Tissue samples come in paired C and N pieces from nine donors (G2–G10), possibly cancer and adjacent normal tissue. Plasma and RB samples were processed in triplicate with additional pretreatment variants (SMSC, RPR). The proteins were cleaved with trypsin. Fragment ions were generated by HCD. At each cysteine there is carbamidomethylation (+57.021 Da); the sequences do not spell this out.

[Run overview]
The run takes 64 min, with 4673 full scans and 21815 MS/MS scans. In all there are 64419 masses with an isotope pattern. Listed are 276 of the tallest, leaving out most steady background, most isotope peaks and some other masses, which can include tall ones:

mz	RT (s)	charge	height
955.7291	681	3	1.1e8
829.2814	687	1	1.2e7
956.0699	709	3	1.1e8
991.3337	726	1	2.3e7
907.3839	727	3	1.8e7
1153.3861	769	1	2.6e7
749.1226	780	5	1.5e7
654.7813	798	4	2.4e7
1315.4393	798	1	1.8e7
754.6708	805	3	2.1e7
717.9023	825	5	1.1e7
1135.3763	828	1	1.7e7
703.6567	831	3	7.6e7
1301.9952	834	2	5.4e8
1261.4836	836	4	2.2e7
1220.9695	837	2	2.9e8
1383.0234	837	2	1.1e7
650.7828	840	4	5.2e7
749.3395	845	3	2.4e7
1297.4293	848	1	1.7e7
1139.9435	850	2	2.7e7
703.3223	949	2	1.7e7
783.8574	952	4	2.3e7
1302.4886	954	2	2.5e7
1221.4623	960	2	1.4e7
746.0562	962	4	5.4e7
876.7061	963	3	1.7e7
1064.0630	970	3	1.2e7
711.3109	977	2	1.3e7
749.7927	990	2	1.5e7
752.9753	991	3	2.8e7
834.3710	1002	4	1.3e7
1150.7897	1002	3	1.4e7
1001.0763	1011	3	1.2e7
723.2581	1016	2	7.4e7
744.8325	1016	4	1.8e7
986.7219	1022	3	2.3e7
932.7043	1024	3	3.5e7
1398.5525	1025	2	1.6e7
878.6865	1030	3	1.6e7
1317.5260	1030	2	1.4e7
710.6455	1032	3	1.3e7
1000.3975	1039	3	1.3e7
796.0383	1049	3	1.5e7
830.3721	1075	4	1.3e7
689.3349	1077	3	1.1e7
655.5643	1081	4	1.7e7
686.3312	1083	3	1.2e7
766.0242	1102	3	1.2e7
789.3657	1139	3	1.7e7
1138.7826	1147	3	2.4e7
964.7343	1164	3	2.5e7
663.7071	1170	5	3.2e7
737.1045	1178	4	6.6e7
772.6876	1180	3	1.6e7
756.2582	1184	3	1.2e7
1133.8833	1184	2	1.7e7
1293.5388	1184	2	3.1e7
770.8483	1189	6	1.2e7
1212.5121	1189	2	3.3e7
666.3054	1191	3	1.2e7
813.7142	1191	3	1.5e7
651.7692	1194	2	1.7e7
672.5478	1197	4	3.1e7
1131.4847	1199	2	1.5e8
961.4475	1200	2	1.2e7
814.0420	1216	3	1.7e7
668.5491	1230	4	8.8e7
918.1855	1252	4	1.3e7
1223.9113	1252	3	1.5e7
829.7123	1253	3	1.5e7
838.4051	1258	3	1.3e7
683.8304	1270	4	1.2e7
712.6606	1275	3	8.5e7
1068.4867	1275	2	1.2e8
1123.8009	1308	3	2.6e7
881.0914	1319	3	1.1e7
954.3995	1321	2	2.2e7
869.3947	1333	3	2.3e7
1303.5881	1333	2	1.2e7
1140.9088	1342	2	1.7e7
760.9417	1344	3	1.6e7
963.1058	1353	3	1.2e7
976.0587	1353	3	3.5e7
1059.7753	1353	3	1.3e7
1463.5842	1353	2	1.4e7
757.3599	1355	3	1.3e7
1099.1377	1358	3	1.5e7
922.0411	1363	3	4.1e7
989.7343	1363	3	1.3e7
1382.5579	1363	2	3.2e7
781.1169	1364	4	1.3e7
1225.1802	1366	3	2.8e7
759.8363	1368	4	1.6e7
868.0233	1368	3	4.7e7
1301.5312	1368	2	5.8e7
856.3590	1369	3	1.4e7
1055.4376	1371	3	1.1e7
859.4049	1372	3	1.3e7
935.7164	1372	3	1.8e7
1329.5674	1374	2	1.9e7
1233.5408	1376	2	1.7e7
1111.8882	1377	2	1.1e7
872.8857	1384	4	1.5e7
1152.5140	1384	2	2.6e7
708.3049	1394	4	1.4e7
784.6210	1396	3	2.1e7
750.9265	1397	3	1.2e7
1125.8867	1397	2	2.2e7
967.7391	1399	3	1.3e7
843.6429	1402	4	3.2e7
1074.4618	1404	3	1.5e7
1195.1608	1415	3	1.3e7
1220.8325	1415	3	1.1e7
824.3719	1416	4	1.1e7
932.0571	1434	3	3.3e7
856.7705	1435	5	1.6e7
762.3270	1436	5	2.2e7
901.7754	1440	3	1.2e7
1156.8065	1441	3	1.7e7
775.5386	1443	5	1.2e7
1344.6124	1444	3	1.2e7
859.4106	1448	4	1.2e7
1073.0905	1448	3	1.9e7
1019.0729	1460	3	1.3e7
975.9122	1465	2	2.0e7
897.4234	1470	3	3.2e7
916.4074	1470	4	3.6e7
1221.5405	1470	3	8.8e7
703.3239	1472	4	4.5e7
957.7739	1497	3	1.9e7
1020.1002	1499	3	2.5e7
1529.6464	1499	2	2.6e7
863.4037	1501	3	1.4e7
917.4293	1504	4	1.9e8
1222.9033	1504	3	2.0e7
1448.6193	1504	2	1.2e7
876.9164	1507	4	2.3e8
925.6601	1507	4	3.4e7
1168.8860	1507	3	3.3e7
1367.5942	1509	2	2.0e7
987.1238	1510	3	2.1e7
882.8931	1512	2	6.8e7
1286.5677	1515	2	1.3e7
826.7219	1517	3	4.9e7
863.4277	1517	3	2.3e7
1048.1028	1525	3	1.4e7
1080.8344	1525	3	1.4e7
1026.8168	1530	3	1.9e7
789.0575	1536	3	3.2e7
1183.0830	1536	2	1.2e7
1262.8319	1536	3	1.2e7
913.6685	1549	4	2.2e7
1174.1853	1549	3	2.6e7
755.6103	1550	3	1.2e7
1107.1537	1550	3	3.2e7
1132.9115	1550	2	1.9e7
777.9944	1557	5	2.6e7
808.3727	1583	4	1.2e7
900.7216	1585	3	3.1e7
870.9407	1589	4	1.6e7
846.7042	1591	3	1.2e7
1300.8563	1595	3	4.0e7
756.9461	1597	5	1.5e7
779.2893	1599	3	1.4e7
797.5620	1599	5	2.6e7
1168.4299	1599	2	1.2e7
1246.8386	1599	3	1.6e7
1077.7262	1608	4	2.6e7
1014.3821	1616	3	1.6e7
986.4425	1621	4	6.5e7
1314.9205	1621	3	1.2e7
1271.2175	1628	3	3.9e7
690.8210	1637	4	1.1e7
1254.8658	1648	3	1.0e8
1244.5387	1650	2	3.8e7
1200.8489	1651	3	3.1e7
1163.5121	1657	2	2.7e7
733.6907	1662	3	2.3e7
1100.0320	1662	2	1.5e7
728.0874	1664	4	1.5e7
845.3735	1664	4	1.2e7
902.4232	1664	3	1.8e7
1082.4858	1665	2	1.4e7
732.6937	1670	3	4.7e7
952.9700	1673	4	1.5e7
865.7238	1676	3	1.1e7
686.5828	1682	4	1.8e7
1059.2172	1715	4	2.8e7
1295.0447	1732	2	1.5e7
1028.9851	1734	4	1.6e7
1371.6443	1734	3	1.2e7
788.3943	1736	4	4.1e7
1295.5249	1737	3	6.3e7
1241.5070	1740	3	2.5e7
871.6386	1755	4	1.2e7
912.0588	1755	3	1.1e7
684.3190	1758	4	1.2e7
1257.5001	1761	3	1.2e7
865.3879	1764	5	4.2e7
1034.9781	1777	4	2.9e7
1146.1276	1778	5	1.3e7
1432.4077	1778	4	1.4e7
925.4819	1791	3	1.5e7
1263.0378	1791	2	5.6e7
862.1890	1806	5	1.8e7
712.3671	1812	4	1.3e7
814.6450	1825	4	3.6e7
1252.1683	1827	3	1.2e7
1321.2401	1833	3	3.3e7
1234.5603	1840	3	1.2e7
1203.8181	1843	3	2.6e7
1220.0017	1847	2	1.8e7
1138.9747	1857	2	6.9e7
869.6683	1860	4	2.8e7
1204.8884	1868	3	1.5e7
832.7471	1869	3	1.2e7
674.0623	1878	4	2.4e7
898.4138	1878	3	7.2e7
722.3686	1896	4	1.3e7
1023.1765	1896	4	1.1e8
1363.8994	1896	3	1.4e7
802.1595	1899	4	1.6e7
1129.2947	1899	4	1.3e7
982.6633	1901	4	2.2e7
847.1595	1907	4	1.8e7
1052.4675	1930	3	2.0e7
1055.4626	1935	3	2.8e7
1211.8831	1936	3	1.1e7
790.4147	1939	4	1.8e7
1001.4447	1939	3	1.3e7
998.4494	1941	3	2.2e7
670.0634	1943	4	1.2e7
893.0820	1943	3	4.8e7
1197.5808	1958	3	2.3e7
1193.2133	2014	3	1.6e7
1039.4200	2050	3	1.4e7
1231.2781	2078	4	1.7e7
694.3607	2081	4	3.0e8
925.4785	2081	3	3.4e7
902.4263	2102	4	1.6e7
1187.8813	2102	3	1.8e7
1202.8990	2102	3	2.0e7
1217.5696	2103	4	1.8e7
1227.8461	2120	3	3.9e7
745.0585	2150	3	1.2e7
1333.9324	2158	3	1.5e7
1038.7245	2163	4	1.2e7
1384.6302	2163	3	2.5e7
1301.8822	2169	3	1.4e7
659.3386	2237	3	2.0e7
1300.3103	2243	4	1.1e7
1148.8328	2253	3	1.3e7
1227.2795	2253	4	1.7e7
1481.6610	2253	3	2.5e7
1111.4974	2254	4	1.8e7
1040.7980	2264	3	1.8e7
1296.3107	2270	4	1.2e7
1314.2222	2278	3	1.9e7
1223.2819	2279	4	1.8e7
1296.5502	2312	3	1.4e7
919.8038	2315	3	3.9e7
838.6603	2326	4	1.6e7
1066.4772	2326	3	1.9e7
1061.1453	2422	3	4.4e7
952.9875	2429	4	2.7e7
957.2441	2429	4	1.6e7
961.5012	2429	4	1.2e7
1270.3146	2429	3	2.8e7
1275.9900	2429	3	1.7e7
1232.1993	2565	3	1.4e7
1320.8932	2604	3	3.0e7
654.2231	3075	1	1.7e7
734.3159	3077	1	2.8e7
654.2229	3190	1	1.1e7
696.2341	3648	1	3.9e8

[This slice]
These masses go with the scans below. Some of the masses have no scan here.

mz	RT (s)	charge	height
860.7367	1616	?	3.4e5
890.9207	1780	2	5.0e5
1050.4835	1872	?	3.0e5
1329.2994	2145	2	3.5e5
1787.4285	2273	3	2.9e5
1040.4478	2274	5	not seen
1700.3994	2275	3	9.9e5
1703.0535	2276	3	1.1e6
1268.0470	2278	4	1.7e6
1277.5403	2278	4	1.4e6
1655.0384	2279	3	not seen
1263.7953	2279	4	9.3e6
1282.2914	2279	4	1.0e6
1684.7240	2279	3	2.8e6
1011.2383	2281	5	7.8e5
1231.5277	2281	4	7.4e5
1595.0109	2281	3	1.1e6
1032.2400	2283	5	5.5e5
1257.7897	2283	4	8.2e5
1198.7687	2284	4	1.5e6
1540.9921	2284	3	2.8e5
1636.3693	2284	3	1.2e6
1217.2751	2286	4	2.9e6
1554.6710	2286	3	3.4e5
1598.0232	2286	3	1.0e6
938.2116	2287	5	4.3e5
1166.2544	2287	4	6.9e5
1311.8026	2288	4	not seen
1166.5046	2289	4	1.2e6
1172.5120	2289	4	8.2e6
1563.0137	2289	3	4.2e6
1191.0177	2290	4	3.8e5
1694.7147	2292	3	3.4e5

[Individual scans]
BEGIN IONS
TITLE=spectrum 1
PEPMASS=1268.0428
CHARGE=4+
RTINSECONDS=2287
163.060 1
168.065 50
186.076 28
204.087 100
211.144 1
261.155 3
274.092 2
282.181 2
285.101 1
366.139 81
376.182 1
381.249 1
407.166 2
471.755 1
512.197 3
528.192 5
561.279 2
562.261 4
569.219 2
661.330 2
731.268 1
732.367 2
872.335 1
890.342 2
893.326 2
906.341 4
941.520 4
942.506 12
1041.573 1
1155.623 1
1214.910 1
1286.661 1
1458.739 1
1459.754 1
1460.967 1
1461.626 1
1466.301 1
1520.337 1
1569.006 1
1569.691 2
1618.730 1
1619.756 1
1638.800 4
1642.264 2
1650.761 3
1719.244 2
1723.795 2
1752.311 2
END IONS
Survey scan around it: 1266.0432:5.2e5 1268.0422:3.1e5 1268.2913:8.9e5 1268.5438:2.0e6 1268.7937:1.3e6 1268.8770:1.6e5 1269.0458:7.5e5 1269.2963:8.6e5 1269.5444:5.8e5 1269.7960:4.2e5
What each peak is: -
Proposed peptide: no reliable match

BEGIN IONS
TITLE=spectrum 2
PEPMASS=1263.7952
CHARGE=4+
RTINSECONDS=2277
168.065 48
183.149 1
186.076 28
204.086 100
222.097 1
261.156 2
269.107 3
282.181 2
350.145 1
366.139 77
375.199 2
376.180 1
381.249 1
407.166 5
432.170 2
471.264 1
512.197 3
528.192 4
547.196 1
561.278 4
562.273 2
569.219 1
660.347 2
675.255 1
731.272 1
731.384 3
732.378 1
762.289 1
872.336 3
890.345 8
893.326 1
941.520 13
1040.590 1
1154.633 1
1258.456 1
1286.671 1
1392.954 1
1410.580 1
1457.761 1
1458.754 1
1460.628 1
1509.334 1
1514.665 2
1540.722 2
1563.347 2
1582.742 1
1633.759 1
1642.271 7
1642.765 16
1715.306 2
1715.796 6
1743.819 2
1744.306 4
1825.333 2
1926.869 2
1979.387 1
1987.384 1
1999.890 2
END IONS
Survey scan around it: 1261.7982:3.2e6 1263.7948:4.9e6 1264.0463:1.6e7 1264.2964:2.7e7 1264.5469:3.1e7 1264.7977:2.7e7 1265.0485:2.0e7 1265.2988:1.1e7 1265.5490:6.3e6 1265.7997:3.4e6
What each peak is: y3 261.156 | y4 375.199 | y5 561.278 | y6 660.347 | y7 731.384 | y9 941.520 | y9^2+ 471.264 | y10 1040.590 | y11 1154.633 | y14 1457.761 | b2 269.107 | b3 432.170 | b4 547.196 | b5 675.255 | b6 762.289 | b7 890.345 | b11 1410.580 | b7-18 872.336 | HexNAc-2H2O oxonium 168.065 | HexNAc-H2O oxonium 186.076 | HexNAc oxonium 204.086 | HexHexNAc oxonium 366.139 | HexHexNAcFuc oxonium 512.197 | Hex2HexNAc oxonium 528.192 | Y0^2+ 1540.722 | Y1^2+ 1642.271 | Y1+Fuc^2+ 1715.306 | int(PIA) 282.181 | int(VPIA) 381.249 | y14 isotope 1458.754 | Y1^2+ isotope 1642.765 | Y1+Fuc^2+ isotope 1715.796
Proposed peptide: MHYDQSQPPYYN(HexNAc5Hex5Fuc1)VTAMNVPIAVWNGGK
How sure: probable, 90%

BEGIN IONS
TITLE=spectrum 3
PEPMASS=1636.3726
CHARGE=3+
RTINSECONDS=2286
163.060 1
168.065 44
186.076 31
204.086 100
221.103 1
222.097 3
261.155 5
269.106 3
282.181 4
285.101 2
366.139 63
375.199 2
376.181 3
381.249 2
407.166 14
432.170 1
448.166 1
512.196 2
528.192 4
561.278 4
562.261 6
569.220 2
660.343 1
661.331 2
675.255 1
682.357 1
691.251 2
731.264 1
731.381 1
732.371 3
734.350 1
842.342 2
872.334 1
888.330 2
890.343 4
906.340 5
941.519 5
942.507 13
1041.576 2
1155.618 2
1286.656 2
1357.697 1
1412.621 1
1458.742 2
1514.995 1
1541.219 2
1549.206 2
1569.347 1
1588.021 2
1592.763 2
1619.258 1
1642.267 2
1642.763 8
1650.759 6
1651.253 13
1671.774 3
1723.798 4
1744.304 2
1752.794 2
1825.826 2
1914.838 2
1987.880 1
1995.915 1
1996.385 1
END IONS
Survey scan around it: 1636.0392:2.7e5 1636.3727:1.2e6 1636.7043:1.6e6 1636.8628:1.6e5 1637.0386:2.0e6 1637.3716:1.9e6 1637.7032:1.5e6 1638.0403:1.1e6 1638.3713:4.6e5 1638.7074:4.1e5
What each peak is: -
Proposed peptide: no peptide assigned

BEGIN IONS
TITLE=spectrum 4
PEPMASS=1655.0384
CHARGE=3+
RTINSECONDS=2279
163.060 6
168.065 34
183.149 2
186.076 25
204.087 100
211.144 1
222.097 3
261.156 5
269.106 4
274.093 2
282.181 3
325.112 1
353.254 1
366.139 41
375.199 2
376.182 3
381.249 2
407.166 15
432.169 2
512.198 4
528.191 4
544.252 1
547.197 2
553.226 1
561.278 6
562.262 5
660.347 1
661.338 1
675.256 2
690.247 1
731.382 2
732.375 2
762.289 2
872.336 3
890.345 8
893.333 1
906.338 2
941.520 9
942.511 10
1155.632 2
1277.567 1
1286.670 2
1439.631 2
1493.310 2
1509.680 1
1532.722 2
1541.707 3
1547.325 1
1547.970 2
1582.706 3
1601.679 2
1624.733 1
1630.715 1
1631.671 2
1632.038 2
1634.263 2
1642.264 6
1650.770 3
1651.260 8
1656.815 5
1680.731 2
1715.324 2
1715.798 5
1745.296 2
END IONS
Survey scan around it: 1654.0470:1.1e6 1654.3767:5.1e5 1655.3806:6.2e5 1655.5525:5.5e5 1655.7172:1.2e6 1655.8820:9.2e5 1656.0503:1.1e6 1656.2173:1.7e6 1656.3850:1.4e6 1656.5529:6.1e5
What each peak is: -
Proposed peptide: unassigned

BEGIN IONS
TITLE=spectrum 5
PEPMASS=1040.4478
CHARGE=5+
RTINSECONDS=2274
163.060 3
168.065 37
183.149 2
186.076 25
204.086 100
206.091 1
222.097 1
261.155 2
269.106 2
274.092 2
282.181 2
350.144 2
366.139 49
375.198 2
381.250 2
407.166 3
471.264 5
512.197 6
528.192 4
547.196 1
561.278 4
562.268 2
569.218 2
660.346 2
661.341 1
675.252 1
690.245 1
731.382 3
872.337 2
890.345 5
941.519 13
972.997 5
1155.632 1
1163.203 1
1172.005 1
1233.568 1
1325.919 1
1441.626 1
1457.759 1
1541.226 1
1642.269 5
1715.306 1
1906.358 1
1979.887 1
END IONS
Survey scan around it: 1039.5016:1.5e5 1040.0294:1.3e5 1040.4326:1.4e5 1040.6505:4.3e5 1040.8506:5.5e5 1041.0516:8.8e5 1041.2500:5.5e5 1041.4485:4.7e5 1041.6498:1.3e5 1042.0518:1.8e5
What each peak is: -
Proposed peptide: unknown

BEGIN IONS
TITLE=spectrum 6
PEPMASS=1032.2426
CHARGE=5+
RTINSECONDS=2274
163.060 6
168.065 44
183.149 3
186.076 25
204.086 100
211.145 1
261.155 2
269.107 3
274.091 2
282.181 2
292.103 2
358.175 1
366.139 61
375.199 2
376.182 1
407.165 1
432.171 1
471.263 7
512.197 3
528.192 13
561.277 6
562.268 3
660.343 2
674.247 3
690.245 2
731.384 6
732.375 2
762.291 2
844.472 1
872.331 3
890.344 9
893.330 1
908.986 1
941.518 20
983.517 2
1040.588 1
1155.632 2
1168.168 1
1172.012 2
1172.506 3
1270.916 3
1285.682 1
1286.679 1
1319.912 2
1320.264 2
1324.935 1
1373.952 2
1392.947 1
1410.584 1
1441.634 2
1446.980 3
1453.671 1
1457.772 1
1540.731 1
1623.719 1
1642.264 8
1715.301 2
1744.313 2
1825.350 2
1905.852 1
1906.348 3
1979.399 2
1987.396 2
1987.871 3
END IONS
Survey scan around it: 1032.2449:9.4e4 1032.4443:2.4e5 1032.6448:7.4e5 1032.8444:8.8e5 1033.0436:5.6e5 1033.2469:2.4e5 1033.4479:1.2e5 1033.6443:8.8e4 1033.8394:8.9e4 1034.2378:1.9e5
What each peak is: y3 261.155 | y4 375.199 | y5 561.277 | y6 660.343 | y7 731.384 | y8 844.472 | y9 941.518 | y9^2+ 471.263 | y10 1040.588 | y12 1285.682 | y14 1457.772 | b2 269.107 | b3 432.171 | b6 762.291 | b7 890.344 | b11 1410.584 | y4-17 358.175 | b7-18 872.331 | HexNAc-2H2O oxonium 168.065 | HexNAc-H2O oxonium 186.076 | HexNAc oxonium 204.086 | HexHexNAc oxonium 366.139 | HexHexNAcFuc oxonium 512.197 | Hex2HexNAc oxonium 528.192 | Y4^3+ 1270.916 | Y5^3+ 1324.935 | Y0^2+ 1540.731 | Y1^2+ 1642.264 | Y1+Fuc^2+ 1715.301 | Y4^2+ 1905.852 | int(PI-28) 183.149 | int(PI) 211.145 | int(PIA) 282.181 | y12 isotope 1286.679 | Y4^2+ isotope 1906.348
Proposed peptide: MHYDQSQPPYYNVTAMNVPIAVWNGGK plus an N-glycan near 2077 Da; its composition is open
How sure: probable, 90%

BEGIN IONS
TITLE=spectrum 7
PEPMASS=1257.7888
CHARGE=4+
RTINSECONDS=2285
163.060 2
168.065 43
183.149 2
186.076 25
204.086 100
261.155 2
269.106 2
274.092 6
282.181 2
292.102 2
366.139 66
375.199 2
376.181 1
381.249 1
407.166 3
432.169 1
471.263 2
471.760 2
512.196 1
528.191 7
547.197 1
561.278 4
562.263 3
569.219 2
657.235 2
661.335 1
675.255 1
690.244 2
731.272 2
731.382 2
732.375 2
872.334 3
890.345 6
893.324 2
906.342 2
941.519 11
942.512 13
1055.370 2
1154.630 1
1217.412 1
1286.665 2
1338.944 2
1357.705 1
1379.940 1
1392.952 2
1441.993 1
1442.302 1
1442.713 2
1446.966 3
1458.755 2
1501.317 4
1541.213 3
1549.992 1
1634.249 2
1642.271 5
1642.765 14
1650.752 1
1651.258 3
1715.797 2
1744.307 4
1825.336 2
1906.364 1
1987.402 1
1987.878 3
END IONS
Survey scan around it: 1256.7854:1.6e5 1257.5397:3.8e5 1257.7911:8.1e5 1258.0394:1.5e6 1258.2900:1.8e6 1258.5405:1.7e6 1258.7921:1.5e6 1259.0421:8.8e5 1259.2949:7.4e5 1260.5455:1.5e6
What each peak is: -
Proposed peptide: unidentified

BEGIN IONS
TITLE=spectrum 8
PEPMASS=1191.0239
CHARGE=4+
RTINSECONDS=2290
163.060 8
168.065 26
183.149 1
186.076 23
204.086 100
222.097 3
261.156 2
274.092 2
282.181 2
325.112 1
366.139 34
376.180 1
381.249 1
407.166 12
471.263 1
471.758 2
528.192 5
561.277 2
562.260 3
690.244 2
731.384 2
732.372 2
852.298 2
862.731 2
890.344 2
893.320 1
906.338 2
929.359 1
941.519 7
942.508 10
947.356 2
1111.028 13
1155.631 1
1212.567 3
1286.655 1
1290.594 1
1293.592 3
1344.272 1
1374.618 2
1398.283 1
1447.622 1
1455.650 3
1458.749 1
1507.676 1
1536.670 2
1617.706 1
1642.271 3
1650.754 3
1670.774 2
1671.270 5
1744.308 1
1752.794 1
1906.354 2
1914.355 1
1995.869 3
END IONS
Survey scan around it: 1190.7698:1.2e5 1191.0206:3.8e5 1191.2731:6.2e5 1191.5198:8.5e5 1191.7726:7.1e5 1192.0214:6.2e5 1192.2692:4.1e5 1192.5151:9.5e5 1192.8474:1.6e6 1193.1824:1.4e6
What each peak is: -
Proposed peptide: none found

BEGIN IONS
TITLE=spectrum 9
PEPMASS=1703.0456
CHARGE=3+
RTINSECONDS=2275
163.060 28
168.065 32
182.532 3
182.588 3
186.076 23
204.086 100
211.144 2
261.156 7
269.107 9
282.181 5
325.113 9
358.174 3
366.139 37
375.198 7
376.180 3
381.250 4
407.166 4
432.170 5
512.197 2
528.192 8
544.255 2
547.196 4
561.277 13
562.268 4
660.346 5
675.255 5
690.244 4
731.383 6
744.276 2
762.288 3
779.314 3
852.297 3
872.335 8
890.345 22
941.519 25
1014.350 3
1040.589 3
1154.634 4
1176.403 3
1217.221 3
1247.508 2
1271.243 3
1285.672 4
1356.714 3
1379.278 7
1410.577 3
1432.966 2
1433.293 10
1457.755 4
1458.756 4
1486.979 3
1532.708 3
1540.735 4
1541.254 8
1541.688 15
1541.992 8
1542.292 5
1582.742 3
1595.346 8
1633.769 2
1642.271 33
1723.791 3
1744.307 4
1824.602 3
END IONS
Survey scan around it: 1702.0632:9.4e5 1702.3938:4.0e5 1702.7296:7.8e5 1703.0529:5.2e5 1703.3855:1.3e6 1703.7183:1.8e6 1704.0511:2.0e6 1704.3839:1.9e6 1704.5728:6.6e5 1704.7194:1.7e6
What each peak is: y3 261.156 | y4 375.198 | y5 561.277 | y6 660.346 | y7 731.383 | y9 941.519 | y10 1040.589 | y11 1154.634 | y12 1285.672 | y13 1356.714 | y14 1457.755 | b2 269.107 | b3 432.170 | b4 547.196 | b5 675.255 | b6 762.288 | b7 890.345 | b10 1247.508 | b11 1410.577 | y4-17 358.174 | y5-17 544.255 | b6-18 744.276 | b7-18 872.335 | HexNAc-2H2O oxonium 168.065 | HexNAc-H2O oxonium 186.076 | HexNAc oxonium 204.086 | HexHexNAc oxonium 366.139 | Hex2HexNAc oxonium 528.192 | Y0^2+ 1540.735 | Y1^2+ 1642.271 | int(PI) 211.144 | int(PIA) 282.181 | int(VPIA) 381.250 | y14 isotope 1458.756
Proposed peptide: MHYDQSQPPYYNVTAMNVPIAVWNGGK carrying about 2027 Da of N-glycan of unsettled composition
How sure: probable, 90%

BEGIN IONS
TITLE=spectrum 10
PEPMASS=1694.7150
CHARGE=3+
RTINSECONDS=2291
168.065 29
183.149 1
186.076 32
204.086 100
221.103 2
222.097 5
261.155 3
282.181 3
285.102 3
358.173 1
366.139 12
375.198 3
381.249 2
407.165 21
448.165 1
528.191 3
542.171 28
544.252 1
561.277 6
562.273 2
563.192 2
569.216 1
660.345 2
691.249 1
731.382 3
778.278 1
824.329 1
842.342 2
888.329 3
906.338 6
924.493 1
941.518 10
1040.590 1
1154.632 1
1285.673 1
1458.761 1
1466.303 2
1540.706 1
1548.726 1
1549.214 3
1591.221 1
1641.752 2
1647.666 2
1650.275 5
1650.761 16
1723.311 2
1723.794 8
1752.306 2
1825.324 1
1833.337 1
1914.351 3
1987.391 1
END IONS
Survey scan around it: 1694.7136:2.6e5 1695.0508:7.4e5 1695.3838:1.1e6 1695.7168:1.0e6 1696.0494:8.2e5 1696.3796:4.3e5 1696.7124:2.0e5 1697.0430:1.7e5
What each peak is: -
Proposed peptide: unassigned

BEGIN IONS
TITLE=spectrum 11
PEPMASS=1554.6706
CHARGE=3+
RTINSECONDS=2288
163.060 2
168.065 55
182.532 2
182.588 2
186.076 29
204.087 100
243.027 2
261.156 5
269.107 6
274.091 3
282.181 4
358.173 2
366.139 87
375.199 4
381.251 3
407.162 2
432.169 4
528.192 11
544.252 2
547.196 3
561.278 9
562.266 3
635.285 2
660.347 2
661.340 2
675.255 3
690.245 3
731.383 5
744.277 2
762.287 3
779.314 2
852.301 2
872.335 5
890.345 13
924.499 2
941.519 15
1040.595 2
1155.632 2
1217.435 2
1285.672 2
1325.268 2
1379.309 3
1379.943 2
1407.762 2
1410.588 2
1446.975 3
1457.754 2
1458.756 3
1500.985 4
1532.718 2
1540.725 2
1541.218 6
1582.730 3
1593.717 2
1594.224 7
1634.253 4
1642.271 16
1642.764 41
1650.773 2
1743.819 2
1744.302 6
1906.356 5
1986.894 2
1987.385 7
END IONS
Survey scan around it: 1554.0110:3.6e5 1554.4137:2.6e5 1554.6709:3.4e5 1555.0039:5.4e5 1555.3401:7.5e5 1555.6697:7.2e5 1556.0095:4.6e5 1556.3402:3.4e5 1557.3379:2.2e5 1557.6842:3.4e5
What each peak is: y3 261.156 | y4 375.199 | y5 561.278 | y6 660.347 | y7 731.383 | y9 941.519 | y10 1040.595 | y12 1285.672 | y14 1457.754 | b2 269.107 | b3 432.169 | b4 547.196 | b5 675.255 | b6 762.287 | b7 890.345 | b11 1410.588 | y4-17 358.173 | y5-17 544.252 | y9-17 924.499 | b6-18 744.277 | b7-18 872.335 | HexNAc-2H2O oxonium 168.065 | HexNAc-H2O oxonium 186.076 | HexNAc oxonium 204.087 | HexHexNAc oxonium 366.139 | Hex2HexNAc oxonium 528.192 | Y0^2+ 1540.725 | Y1^2+ 1642.271 | Y5^2+ 1986.894 | int(PIA) 282.181 | int(VPIA) 381.251 | int(PPYYN) 635.285 | y14 isotope 1458.756 | Y0^2+ isotope 1541.218 | Y1^2+ isotope 1642.764 | Y5^2+ isotope 1987.385
Proposed peptide: MHYDQSQPPYYNVTAMNVPIAVWNGGK, glycosylated (about 1582 Da of glycan, composition uncertain)
How sure: probable, 90%

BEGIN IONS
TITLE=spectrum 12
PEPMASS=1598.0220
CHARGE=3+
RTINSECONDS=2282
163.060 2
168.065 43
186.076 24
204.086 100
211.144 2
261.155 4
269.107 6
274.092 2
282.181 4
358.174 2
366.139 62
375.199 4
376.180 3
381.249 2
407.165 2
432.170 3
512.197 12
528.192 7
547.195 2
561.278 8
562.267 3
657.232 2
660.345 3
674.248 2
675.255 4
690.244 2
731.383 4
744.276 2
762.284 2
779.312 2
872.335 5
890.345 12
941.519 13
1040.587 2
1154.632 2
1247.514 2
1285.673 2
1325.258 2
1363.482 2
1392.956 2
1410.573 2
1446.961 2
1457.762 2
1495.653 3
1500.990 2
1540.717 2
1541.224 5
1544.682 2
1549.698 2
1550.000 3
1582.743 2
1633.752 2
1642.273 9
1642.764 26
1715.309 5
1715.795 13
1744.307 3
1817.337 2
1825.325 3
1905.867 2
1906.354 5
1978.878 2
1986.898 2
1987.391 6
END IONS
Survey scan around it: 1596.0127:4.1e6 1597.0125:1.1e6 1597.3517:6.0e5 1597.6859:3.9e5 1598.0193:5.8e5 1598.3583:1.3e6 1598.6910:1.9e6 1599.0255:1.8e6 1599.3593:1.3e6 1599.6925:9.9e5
What each peak is: y3 261.155 | y4 375.199 | y5 561.278 | y6 660.345 | y7 731.383 | y9 941.519 | y10 1040.587 | y11 1154.632 | y12 1285.673 | y14 1457.762 | b2 269.107 | b3 432.170 | b4 547.195 | b5 675.255 | b6 762.284 | b7 890.345 | b10 1247.514 | b11 1410.573 | y4-17 358.174 | b6-18 744.276 | b7-18 872.335 | HexNAc-2H2O oxonium 168.065 | HexNAc-H2O oxonium 186.076 | HexNAc oxonium 204.086 | HexHexNAc oxonium 366.139 | HexHexNAcFuc oxonium 512.197 | Hex2HexNAc oxonium 528.192 | Y0^2+ 1540.717 | Y1^2+ 1642.273 | Y4^2+ 1905.867 | int(PI) 211.144 | int(PIA) 282.181 | int(VPIA) 381.249 | Y0^2+ isotope 1541.224 | Y1^2+ isotope 1642.764 | Y4^2+ isotope 1906.354
Proposed peptide: MHYDQSQPPYYNVTAMNVPIAVWNGGK carrying about 1712 Da of N-glycan of unsettled composition
How sure: probable, 90%

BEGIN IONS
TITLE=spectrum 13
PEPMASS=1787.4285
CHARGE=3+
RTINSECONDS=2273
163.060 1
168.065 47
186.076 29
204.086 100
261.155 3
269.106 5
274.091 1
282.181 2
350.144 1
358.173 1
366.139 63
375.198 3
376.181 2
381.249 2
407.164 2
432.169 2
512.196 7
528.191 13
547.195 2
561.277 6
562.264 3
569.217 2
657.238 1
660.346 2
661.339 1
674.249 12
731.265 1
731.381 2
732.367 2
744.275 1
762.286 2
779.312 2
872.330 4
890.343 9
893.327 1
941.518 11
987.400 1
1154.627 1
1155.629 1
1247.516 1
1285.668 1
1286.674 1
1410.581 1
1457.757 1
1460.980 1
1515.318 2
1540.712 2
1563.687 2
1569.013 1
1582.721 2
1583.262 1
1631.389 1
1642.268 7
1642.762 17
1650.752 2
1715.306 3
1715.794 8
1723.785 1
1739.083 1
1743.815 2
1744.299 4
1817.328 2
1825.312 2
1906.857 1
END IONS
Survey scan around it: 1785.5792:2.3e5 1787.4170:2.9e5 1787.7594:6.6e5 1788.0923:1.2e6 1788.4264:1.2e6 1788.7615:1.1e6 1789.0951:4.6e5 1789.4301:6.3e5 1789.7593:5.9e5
What each peak is: y3 261.155 | y4 375.198 | y5 561.277 | y6 660.346 | y7 731.381 | y9 941.518 | y11 1154.627 | y12 1285.668 | y14 1457.757 | b2 269.106 | b3 432.169 | b4 547.195 | b6 762.286 | b7 890.343 | b8 987.400 | b10 1247.516 | b11 1410.581 | y4-17 358.173 | b5-18 657.238 | b6-18 744.275 | b7-18 872.330 | HexNAc-2H2O oxonium 168.065 | HexNAc-H2O oxonium 186.076 | HexNAc oxonium 204.086 | HexHexNAc oxonium 366.139 | HexHexNAcFuc oxonium 512.196 | Hex2HexNAc oxonium 528.191 | Y0^2+ 1540.712 | Y1^2+ 1642.268 | int(PIA) 282.181 | int(VPIA) 381.249 | y11 isotope 1155.629 | y12 isotope 1286.674 | Y1^2+ isotope 1642.762
Proposed peptide: MHYDQSQPPYYNVTAMNVPIAVWNGGK, glycosylated (about 2280 Da of glycan, composition uncertain)
How sure: probable, 90%

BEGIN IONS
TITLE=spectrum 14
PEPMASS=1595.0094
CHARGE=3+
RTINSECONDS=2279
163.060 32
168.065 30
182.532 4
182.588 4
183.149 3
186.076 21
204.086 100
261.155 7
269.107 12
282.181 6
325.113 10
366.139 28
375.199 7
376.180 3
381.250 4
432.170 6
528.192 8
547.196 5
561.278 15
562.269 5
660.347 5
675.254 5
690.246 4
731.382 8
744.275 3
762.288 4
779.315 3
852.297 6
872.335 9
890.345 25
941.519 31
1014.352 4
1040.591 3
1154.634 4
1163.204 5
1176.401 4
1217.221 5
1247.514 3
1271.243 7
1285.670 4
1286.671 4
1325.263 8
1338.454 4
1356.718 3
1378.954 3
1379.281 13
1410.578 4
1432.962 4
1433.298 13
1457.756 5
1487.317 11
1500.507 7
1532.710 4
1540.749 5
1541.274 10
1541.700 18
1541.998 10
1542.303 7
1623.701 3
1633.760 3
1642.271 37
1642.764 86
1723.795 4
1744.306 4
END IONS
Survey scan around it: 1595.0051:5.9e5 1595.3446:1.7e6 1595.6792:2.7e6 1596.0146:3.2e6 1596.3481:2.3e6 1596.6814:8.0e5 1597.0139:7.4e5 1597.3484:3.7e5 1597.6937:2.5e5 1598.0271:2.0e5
What each peak is: -
Proposed peptide: no peptide assigned

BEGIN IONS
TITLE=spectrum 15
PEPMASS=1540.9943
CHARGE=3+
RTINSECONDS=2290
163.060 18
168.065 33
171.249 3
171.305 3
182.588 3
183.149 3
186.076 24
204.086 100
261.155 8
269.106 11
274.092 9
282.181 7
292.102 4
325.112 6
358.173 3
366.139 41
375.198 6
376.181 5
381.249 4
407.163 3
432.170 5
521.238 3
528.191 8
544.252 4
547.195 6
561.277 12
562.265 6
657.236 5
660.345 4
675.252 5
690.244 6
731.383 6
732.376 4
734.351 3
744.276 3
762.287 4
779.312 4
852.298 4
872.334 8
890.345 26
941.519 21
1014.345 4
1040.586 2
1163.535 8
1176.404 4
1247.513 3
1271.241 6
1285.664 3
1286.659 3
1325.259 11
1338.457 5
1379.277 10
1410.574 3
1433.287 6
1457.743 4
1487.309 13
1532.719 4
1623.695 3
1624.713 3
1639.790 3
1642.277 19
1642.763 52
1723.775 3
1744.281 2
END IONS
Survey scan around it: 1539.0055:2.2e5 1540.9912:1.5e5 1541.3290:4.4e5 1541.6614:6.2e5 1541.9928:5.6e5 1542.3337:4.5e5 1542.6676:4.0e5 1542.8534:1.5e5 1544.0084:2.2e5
What each peak is: -
Proposed peptide: unassigned

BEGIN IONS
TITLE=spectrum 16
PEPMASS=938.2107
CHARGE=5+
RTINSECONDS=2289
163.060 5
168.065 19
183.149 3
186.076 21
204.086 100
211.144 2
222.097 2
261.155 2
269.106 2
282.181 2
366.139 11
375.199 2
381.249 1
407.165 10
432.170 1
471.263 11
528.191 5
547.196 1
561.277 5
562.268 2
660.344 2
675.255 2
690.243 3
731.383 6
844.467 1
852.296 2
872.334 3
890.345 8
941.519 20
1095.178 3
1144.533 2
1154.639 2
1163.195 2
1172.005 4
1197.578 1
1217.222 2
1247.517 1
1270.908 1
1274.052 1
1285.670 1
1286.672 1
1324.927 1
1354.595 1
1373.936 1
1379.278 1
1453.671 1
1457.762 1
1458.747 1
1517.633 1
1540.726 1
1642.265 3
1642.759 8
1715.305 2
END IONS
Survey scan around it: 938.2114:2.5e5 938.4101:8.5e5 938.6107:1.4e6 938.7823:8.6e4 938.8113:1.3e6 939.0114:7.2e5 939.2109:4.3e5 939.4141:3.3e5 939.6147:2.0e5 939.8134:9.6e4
What each peak is: y3 261.155 | y4 375.199 | y5 561.277 | y6 660.344 | y7 731.383 | y8 844.467 | y9 941.519 | y9^2+ 471.263 | y11 1154.639 | y12 1285.670 | y14 1457.762 | b2 269.106 | b3 432.170 | b4 547.196 | b5 675.255 | b7 890.345 | b10 1247.517 | b7-18 872.334 | HexNAc-2H2O oxonium 168.065 | HexNAc-H2O oxonium 186.076 | HexNAc oxonium 204.086 | HexHexNAc oxonium 366.139 | Hex2HexNAc oxonium 528.191 | Y1^3+ 1095.178 | Y4^3+ 1270.908 | Y5^3+ 1324.927 | Y0^2+ 1540.726 | Y1^2+ 1642.265 | Y1+Fuc^2+ 1715.305 | int(PI-28) 183.149 | int(PI) 211.144 | int(PIA) 282.181 | int(VPIA) 381.249 | y12 isotope 1286.672 | Y1^2+ isotope 1642.759
Proposed peptide: MHYDQSQPPYYN(HexNAc4Hex4Fuc1)VTAMNVPIAVWNGGK
How sure: probable, 90%

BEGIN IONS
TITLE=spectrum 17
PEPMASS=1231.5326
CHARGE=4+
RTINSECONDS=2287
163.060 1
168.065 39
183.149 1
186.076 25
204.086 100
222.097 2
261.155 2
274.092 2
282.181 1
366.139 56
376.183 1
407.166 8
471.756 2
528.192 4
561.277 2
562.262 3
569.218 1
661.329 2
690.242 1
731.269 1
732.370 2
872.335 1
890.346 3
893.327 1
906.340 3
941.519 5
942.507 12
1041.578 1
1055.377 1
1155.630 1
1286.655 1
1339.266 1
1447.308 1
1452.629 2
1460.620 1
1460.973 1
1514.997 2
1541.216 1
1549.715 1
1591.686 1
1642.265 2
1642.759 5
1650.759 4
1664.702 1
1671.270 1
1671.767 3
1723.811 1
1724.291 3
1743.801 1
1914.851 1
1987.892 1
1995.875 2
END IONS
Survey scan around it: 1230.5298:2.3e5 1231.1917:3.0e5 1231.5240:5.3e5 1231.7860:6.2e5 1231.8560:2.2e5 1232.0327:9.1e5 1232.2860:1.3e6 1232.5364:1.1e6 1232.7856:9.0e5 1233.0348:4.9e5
What each peak is: -
Proposed peptide: not identified

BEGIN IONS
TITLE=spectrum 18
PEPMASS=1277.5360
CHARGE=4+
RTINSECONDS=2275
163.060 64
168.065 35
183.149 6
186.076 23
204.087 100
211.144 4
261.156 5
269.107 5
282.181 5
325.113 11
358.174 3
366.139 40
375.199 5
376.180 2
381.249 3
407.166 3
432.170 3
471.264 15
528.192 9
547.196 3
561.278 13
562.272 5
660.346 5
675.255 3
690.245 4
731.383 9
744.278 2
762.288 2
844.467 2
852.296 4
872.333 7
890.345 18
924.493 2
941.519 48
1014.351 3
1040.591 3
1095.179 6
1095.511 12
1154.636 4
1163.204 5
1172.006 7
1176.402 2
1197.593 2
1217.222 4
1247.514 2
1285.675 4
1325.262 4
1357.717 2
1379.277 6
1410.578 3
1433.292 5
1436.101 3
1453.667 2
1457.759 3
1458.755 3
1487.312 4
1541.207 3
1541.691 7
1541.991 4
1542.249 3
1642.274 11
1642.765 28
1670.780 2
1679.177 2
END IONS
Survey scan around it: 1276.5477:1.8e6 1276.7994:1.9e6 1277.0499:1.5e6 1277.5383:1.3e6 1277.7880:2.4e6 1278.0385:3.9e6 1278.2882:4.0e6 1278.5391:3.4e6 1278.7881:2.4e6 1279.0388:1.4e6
What each peak is: -
Proposed peptide: no confident match

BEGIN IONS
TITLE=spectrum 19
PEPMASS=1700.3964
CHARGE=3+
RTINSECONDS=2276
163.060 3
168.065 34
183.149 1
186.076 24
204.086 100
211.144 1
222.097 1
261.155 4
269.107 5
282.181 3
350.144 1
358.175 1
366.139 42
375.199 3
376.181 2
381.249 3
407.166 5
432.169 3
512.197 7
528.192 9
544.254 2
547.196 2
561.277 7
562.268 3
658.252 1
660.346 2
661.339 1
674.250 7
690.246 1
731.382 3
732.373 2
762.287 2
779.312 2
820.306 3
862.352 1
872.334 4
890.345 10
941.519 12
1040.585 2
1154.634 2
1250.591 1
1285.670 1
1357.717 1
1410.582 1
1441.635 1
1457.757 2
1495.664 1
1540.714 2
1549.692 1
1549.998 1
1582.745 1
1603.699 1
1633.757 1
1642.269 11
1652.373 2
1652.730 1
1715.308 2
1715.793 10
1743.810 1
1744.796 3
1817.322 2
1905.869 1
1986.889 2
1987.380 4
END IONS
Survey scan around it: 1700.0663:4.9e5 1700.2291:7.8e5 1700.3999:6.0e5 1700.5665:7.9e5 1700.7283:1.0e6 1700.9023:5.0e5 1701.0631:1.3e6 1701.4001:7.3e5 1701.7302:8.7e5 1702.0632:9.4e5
What each peak is: y3 261.155 | y4 375.199 | y5 561.277 | y6 660.346 | y7 731.382 | y9 941.519 | y10 1040.585 | y11 1154.634 | y12 1285.670 | y14 1457.757 | b2 269.107 | b3 432.169 | b4 547.196 | b6 762.287 | b7 890.345 | b11 1410.582 | y4-17 358.175 | y5-17 544.254 | b7-18 872.334 | a7 862.352 | HexNAc-2H2O oxonium 168.065 | HexNAc-H2O oxonium 186.076 | HexNAc oxonium 204.086 | HexHexNAc oxonium 366.139 | HexHexNAcFuc oxonium 512.197 | Hex2HexNAc oxonium 528.192 | Y0^2+ 1540.714 | Y1^2+ 1642.269 | Y2^2+ 1743.810 | Y4^2+ 1905.869 | Y5^2+ 1986.889 | int(PI-28) 183.149 | int(PI) 211.144 | int(PIA) 282.181 | int(VPIA) 381.249 | Y5^2+ isotope 1987.380
Proposed peptide: MHYDQSQPPYYNVTAMNVPIAVWNGGK with an N-glycan of about 2019 Da, composition not settled
How sure: probable, 90%

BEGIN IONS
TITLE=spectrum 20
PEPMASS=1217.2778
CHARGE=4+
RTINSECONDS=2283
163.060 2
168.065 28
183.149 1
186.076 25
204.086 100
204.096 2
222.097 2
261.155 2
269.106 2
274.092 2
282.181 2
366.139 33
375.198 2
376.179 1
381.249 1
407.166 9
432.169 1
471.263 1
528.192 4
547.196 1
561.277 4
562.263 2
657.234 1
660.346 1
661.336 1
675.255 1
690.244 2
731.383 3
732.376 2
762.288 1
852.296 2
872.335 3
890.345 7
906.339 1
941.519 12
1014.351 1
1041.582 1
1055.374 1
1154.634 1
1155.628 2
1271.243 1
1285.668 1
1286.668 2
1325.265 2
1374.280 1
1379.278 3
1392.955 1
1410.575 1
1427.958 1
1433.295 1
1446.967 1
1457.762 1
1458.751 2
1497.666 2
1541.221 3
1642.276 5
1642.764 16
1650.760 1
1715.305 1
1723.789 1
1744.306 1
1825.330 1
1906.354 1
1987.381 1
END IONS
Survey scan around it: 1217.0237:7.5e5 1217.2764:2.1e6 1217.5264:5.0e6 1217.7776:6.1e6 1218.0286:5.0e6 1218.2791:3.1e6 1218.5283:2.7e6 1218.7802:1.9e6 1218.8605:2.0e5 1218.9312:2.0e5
What each peak is: -
Proposed peptide: not identified

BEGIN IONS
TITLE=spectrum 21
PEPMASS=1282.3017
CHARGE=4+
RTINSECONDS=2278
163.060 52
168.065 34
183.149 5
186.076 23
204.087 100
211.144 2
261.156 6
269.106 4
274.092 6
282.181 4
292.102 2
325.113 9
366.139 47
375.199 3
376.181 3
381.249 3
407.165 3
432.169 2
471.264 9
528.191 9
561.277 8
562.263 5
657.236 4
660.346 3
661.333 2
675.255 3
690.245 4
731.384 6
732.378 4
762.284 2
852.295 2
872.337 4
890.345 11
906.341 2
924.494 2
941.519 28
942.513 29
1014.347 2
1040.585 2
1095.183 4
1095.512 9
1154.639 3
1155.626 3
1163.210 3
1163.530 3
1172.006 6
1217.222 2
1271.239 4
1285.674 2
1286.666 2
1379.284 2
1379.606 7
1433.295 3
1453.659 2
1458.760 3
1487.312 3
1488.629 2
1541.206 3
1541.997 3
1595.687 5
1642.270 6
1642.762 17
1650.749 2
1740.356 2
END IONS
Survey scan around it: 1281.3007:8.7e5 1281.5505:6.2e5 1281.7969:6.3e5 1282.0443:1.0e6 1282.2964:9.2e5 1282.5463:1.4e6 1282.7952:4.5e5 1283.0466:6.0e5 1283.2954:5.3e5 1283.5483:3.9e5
What each peak is: -
Proposed peptide: unknown

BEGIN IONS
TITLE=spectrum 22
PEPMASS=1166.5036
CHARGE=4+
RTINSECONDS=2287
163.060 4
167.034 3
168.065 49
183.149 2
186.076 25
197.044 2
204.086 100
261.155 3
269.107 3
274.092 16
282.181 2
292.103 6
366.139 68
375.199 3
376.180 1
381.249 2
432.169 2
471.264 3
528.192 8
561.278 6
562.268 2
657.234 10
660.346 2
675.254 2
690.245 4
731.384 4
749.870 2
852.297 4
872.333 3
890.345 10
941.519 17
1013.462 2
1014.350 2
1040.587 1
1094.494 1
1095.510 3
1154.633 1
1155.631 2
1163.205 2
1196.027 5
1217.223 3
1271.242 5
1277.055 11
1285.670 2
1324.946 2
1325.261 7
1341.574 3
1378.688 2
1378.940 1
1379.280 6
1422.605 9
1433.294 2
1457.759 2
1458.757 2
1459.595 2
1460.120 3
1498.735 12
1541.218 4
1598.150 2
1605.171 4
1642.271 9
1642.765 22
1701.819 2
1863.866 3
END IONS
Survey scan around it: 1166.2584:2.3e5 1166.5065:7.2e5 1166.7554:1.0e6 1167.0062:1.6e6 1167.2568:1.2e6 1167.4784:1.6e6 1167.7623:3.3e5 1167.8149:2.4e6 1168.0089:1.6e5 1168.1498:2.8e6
What each peak is: -
Proposed peptide: no reliable match

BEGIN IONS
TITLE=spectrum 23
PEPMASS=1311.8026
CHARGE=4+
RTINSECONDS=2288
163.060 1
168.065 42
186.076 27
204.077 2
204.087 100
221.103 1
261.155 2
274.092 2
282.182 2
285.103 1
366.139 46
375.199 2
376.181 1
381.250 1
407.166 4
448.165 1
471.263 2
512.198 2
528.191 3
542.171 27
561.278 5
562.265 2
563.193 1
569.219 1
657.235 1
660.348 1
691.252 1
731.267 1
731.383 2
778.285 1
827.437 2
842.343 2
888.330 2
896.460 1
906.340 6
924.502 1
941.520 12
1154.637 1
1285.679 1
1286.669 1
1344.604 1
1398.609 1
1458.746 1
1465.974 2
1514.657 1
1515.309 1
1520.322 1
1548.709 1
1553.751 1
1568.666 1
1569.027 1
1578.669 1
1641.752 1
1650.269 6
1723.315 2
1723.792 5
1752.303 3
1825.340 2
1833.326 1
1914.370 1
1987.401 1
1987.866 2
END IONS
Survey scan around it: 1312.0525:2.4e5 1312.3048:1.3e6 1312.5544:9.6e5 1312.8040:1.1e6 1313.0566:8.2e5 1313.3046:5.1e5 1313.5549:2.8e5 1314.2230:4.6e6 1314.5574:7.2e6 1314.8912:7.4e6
What each peak is: y3 261.155 | y4 375.199 | y5 561.278 | y6 660.348 | y7 731.383 | y9 941.520 | y9^2+ 471.263 | y11 1154.637 | y12 1285.679 | b2 285.103 | b3 448.165 | b4 563.193 | b5 691.252 | b6 778.285 | b7 906.340 | y8-17 827.437 | y9-17 924.502 | b2-64 221.103 | b7-64 842.343 | b7-18 888.330 | HexNAc-2H2O oxonium 168.065 | HexNAc-H2O oxonium 186.076 | HexNAc oxonium 204.087 | NeuAc-H2O oxonium 274.092 | HexHexNAc oxonium 366.139 | HexHexNAcFuc oxonium 512.198 | Hex2HexNAc oxonium 528.191 | HexHexNAcNeuAc oxonium 657.235 | Y0^2+ 1548.709 | Y1^2+ 1650.269 | int(PIA) 282.182 | int(VPIA) 381.250
Proposed peptide: M(ox)HYDQSQPPYYNVTAMNVPIAVWNGGK, glycosylated (about 2148 Da of glycan, composition uncertain)
How sure: probable, 90%

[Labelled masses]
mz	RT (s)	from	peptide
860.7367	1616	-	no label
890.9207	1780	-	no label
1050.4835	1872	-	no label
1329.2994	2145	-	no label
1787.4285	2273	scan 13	MHYDQSQPPYYNVTAMNVPIAVWNGGK, glycosylated (about 2280 Da of glycan, composition uncertain)
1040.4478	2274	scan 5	no label
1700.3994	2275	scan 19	MHYDQSQPPYYNVTAMNVPIAVWNGGK with an N-glycan of about 2019 Da, composition not settled
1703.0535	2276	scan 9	MHYDQSQPPYYNVTAMNVPIAVWNGGK carrying about 2027 Da of N-glycan of unsettled composition
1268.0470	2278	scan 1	no label
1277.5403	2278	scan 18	no label
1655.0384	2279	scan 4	no label
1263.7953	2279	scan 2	MHYDQSQPPYYN(HexNAc5Hex5Fuc1)VTAMNVPIAVWNGGK
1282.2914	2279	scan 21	no label
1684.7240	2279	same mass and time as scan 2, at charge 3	MHYDQSQPPYYN(HexNAc5Hex5Fuc1)VTAMNVPIAVWNGGK
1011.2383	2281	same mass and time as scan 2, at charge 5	MHYDQSQPPYYN(HexNAc5Hex5Fuc1)VTAMNVPIAVWNGGK
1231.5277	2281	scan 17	no label
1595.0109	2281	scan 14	no label
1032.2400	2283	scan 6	MHYDQSQPPYYNVTAMNVPIAVWNGGK with an N-glycan of about 2077 Da, composition not settled
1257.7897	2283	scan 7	no label
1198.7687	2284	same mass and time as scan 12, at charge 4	MHYDQSQPPYYNVTAMNVPIAVWNGGK with an N-glycan of about 1712 Da, composition not settled
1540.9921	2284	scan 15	no label
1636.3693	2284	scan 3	no label
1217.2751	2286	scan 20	no label
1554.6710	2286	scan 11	MHYDQSQPPYYNVTAMNVPIAVWNGGK with an N-glycan of about 1582 Da, composition not settled
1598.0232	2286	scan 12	MHYDQSQPPYYNVTAMNVPIAVWNGGK with an N-glycan of about 1712 Da, composition not settled
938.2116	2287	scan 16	MHYDQSQPPYYN(HexNAc4Hex4Fuc1)VTAMNVPIAVWNGGK
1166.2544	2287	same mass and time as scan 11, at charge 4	MHYDQSQPPYYNVTAMNVPIAVWNGGK plus an N-glycan near 1582 Da; its composition is open
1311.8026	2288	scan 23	M(ox)HYDQSQPPYYNVTAMNVPIAVWNGGK plus an N-glycan near 2148 Da; its composition is open
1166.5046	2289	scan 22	no label
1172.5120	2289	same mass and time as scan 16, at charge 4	MHYDQSQPPYYN(HexNAc4Hex4Fuc1)VTAMNVPIAVWNGGK
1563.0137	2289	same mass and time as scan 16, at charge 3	MHYDQSQPPYYN(HexNAc4Hex4Fuc1)VTAMNVPIAVWNGGK
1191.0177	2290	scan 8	no label
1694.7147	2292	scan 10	no label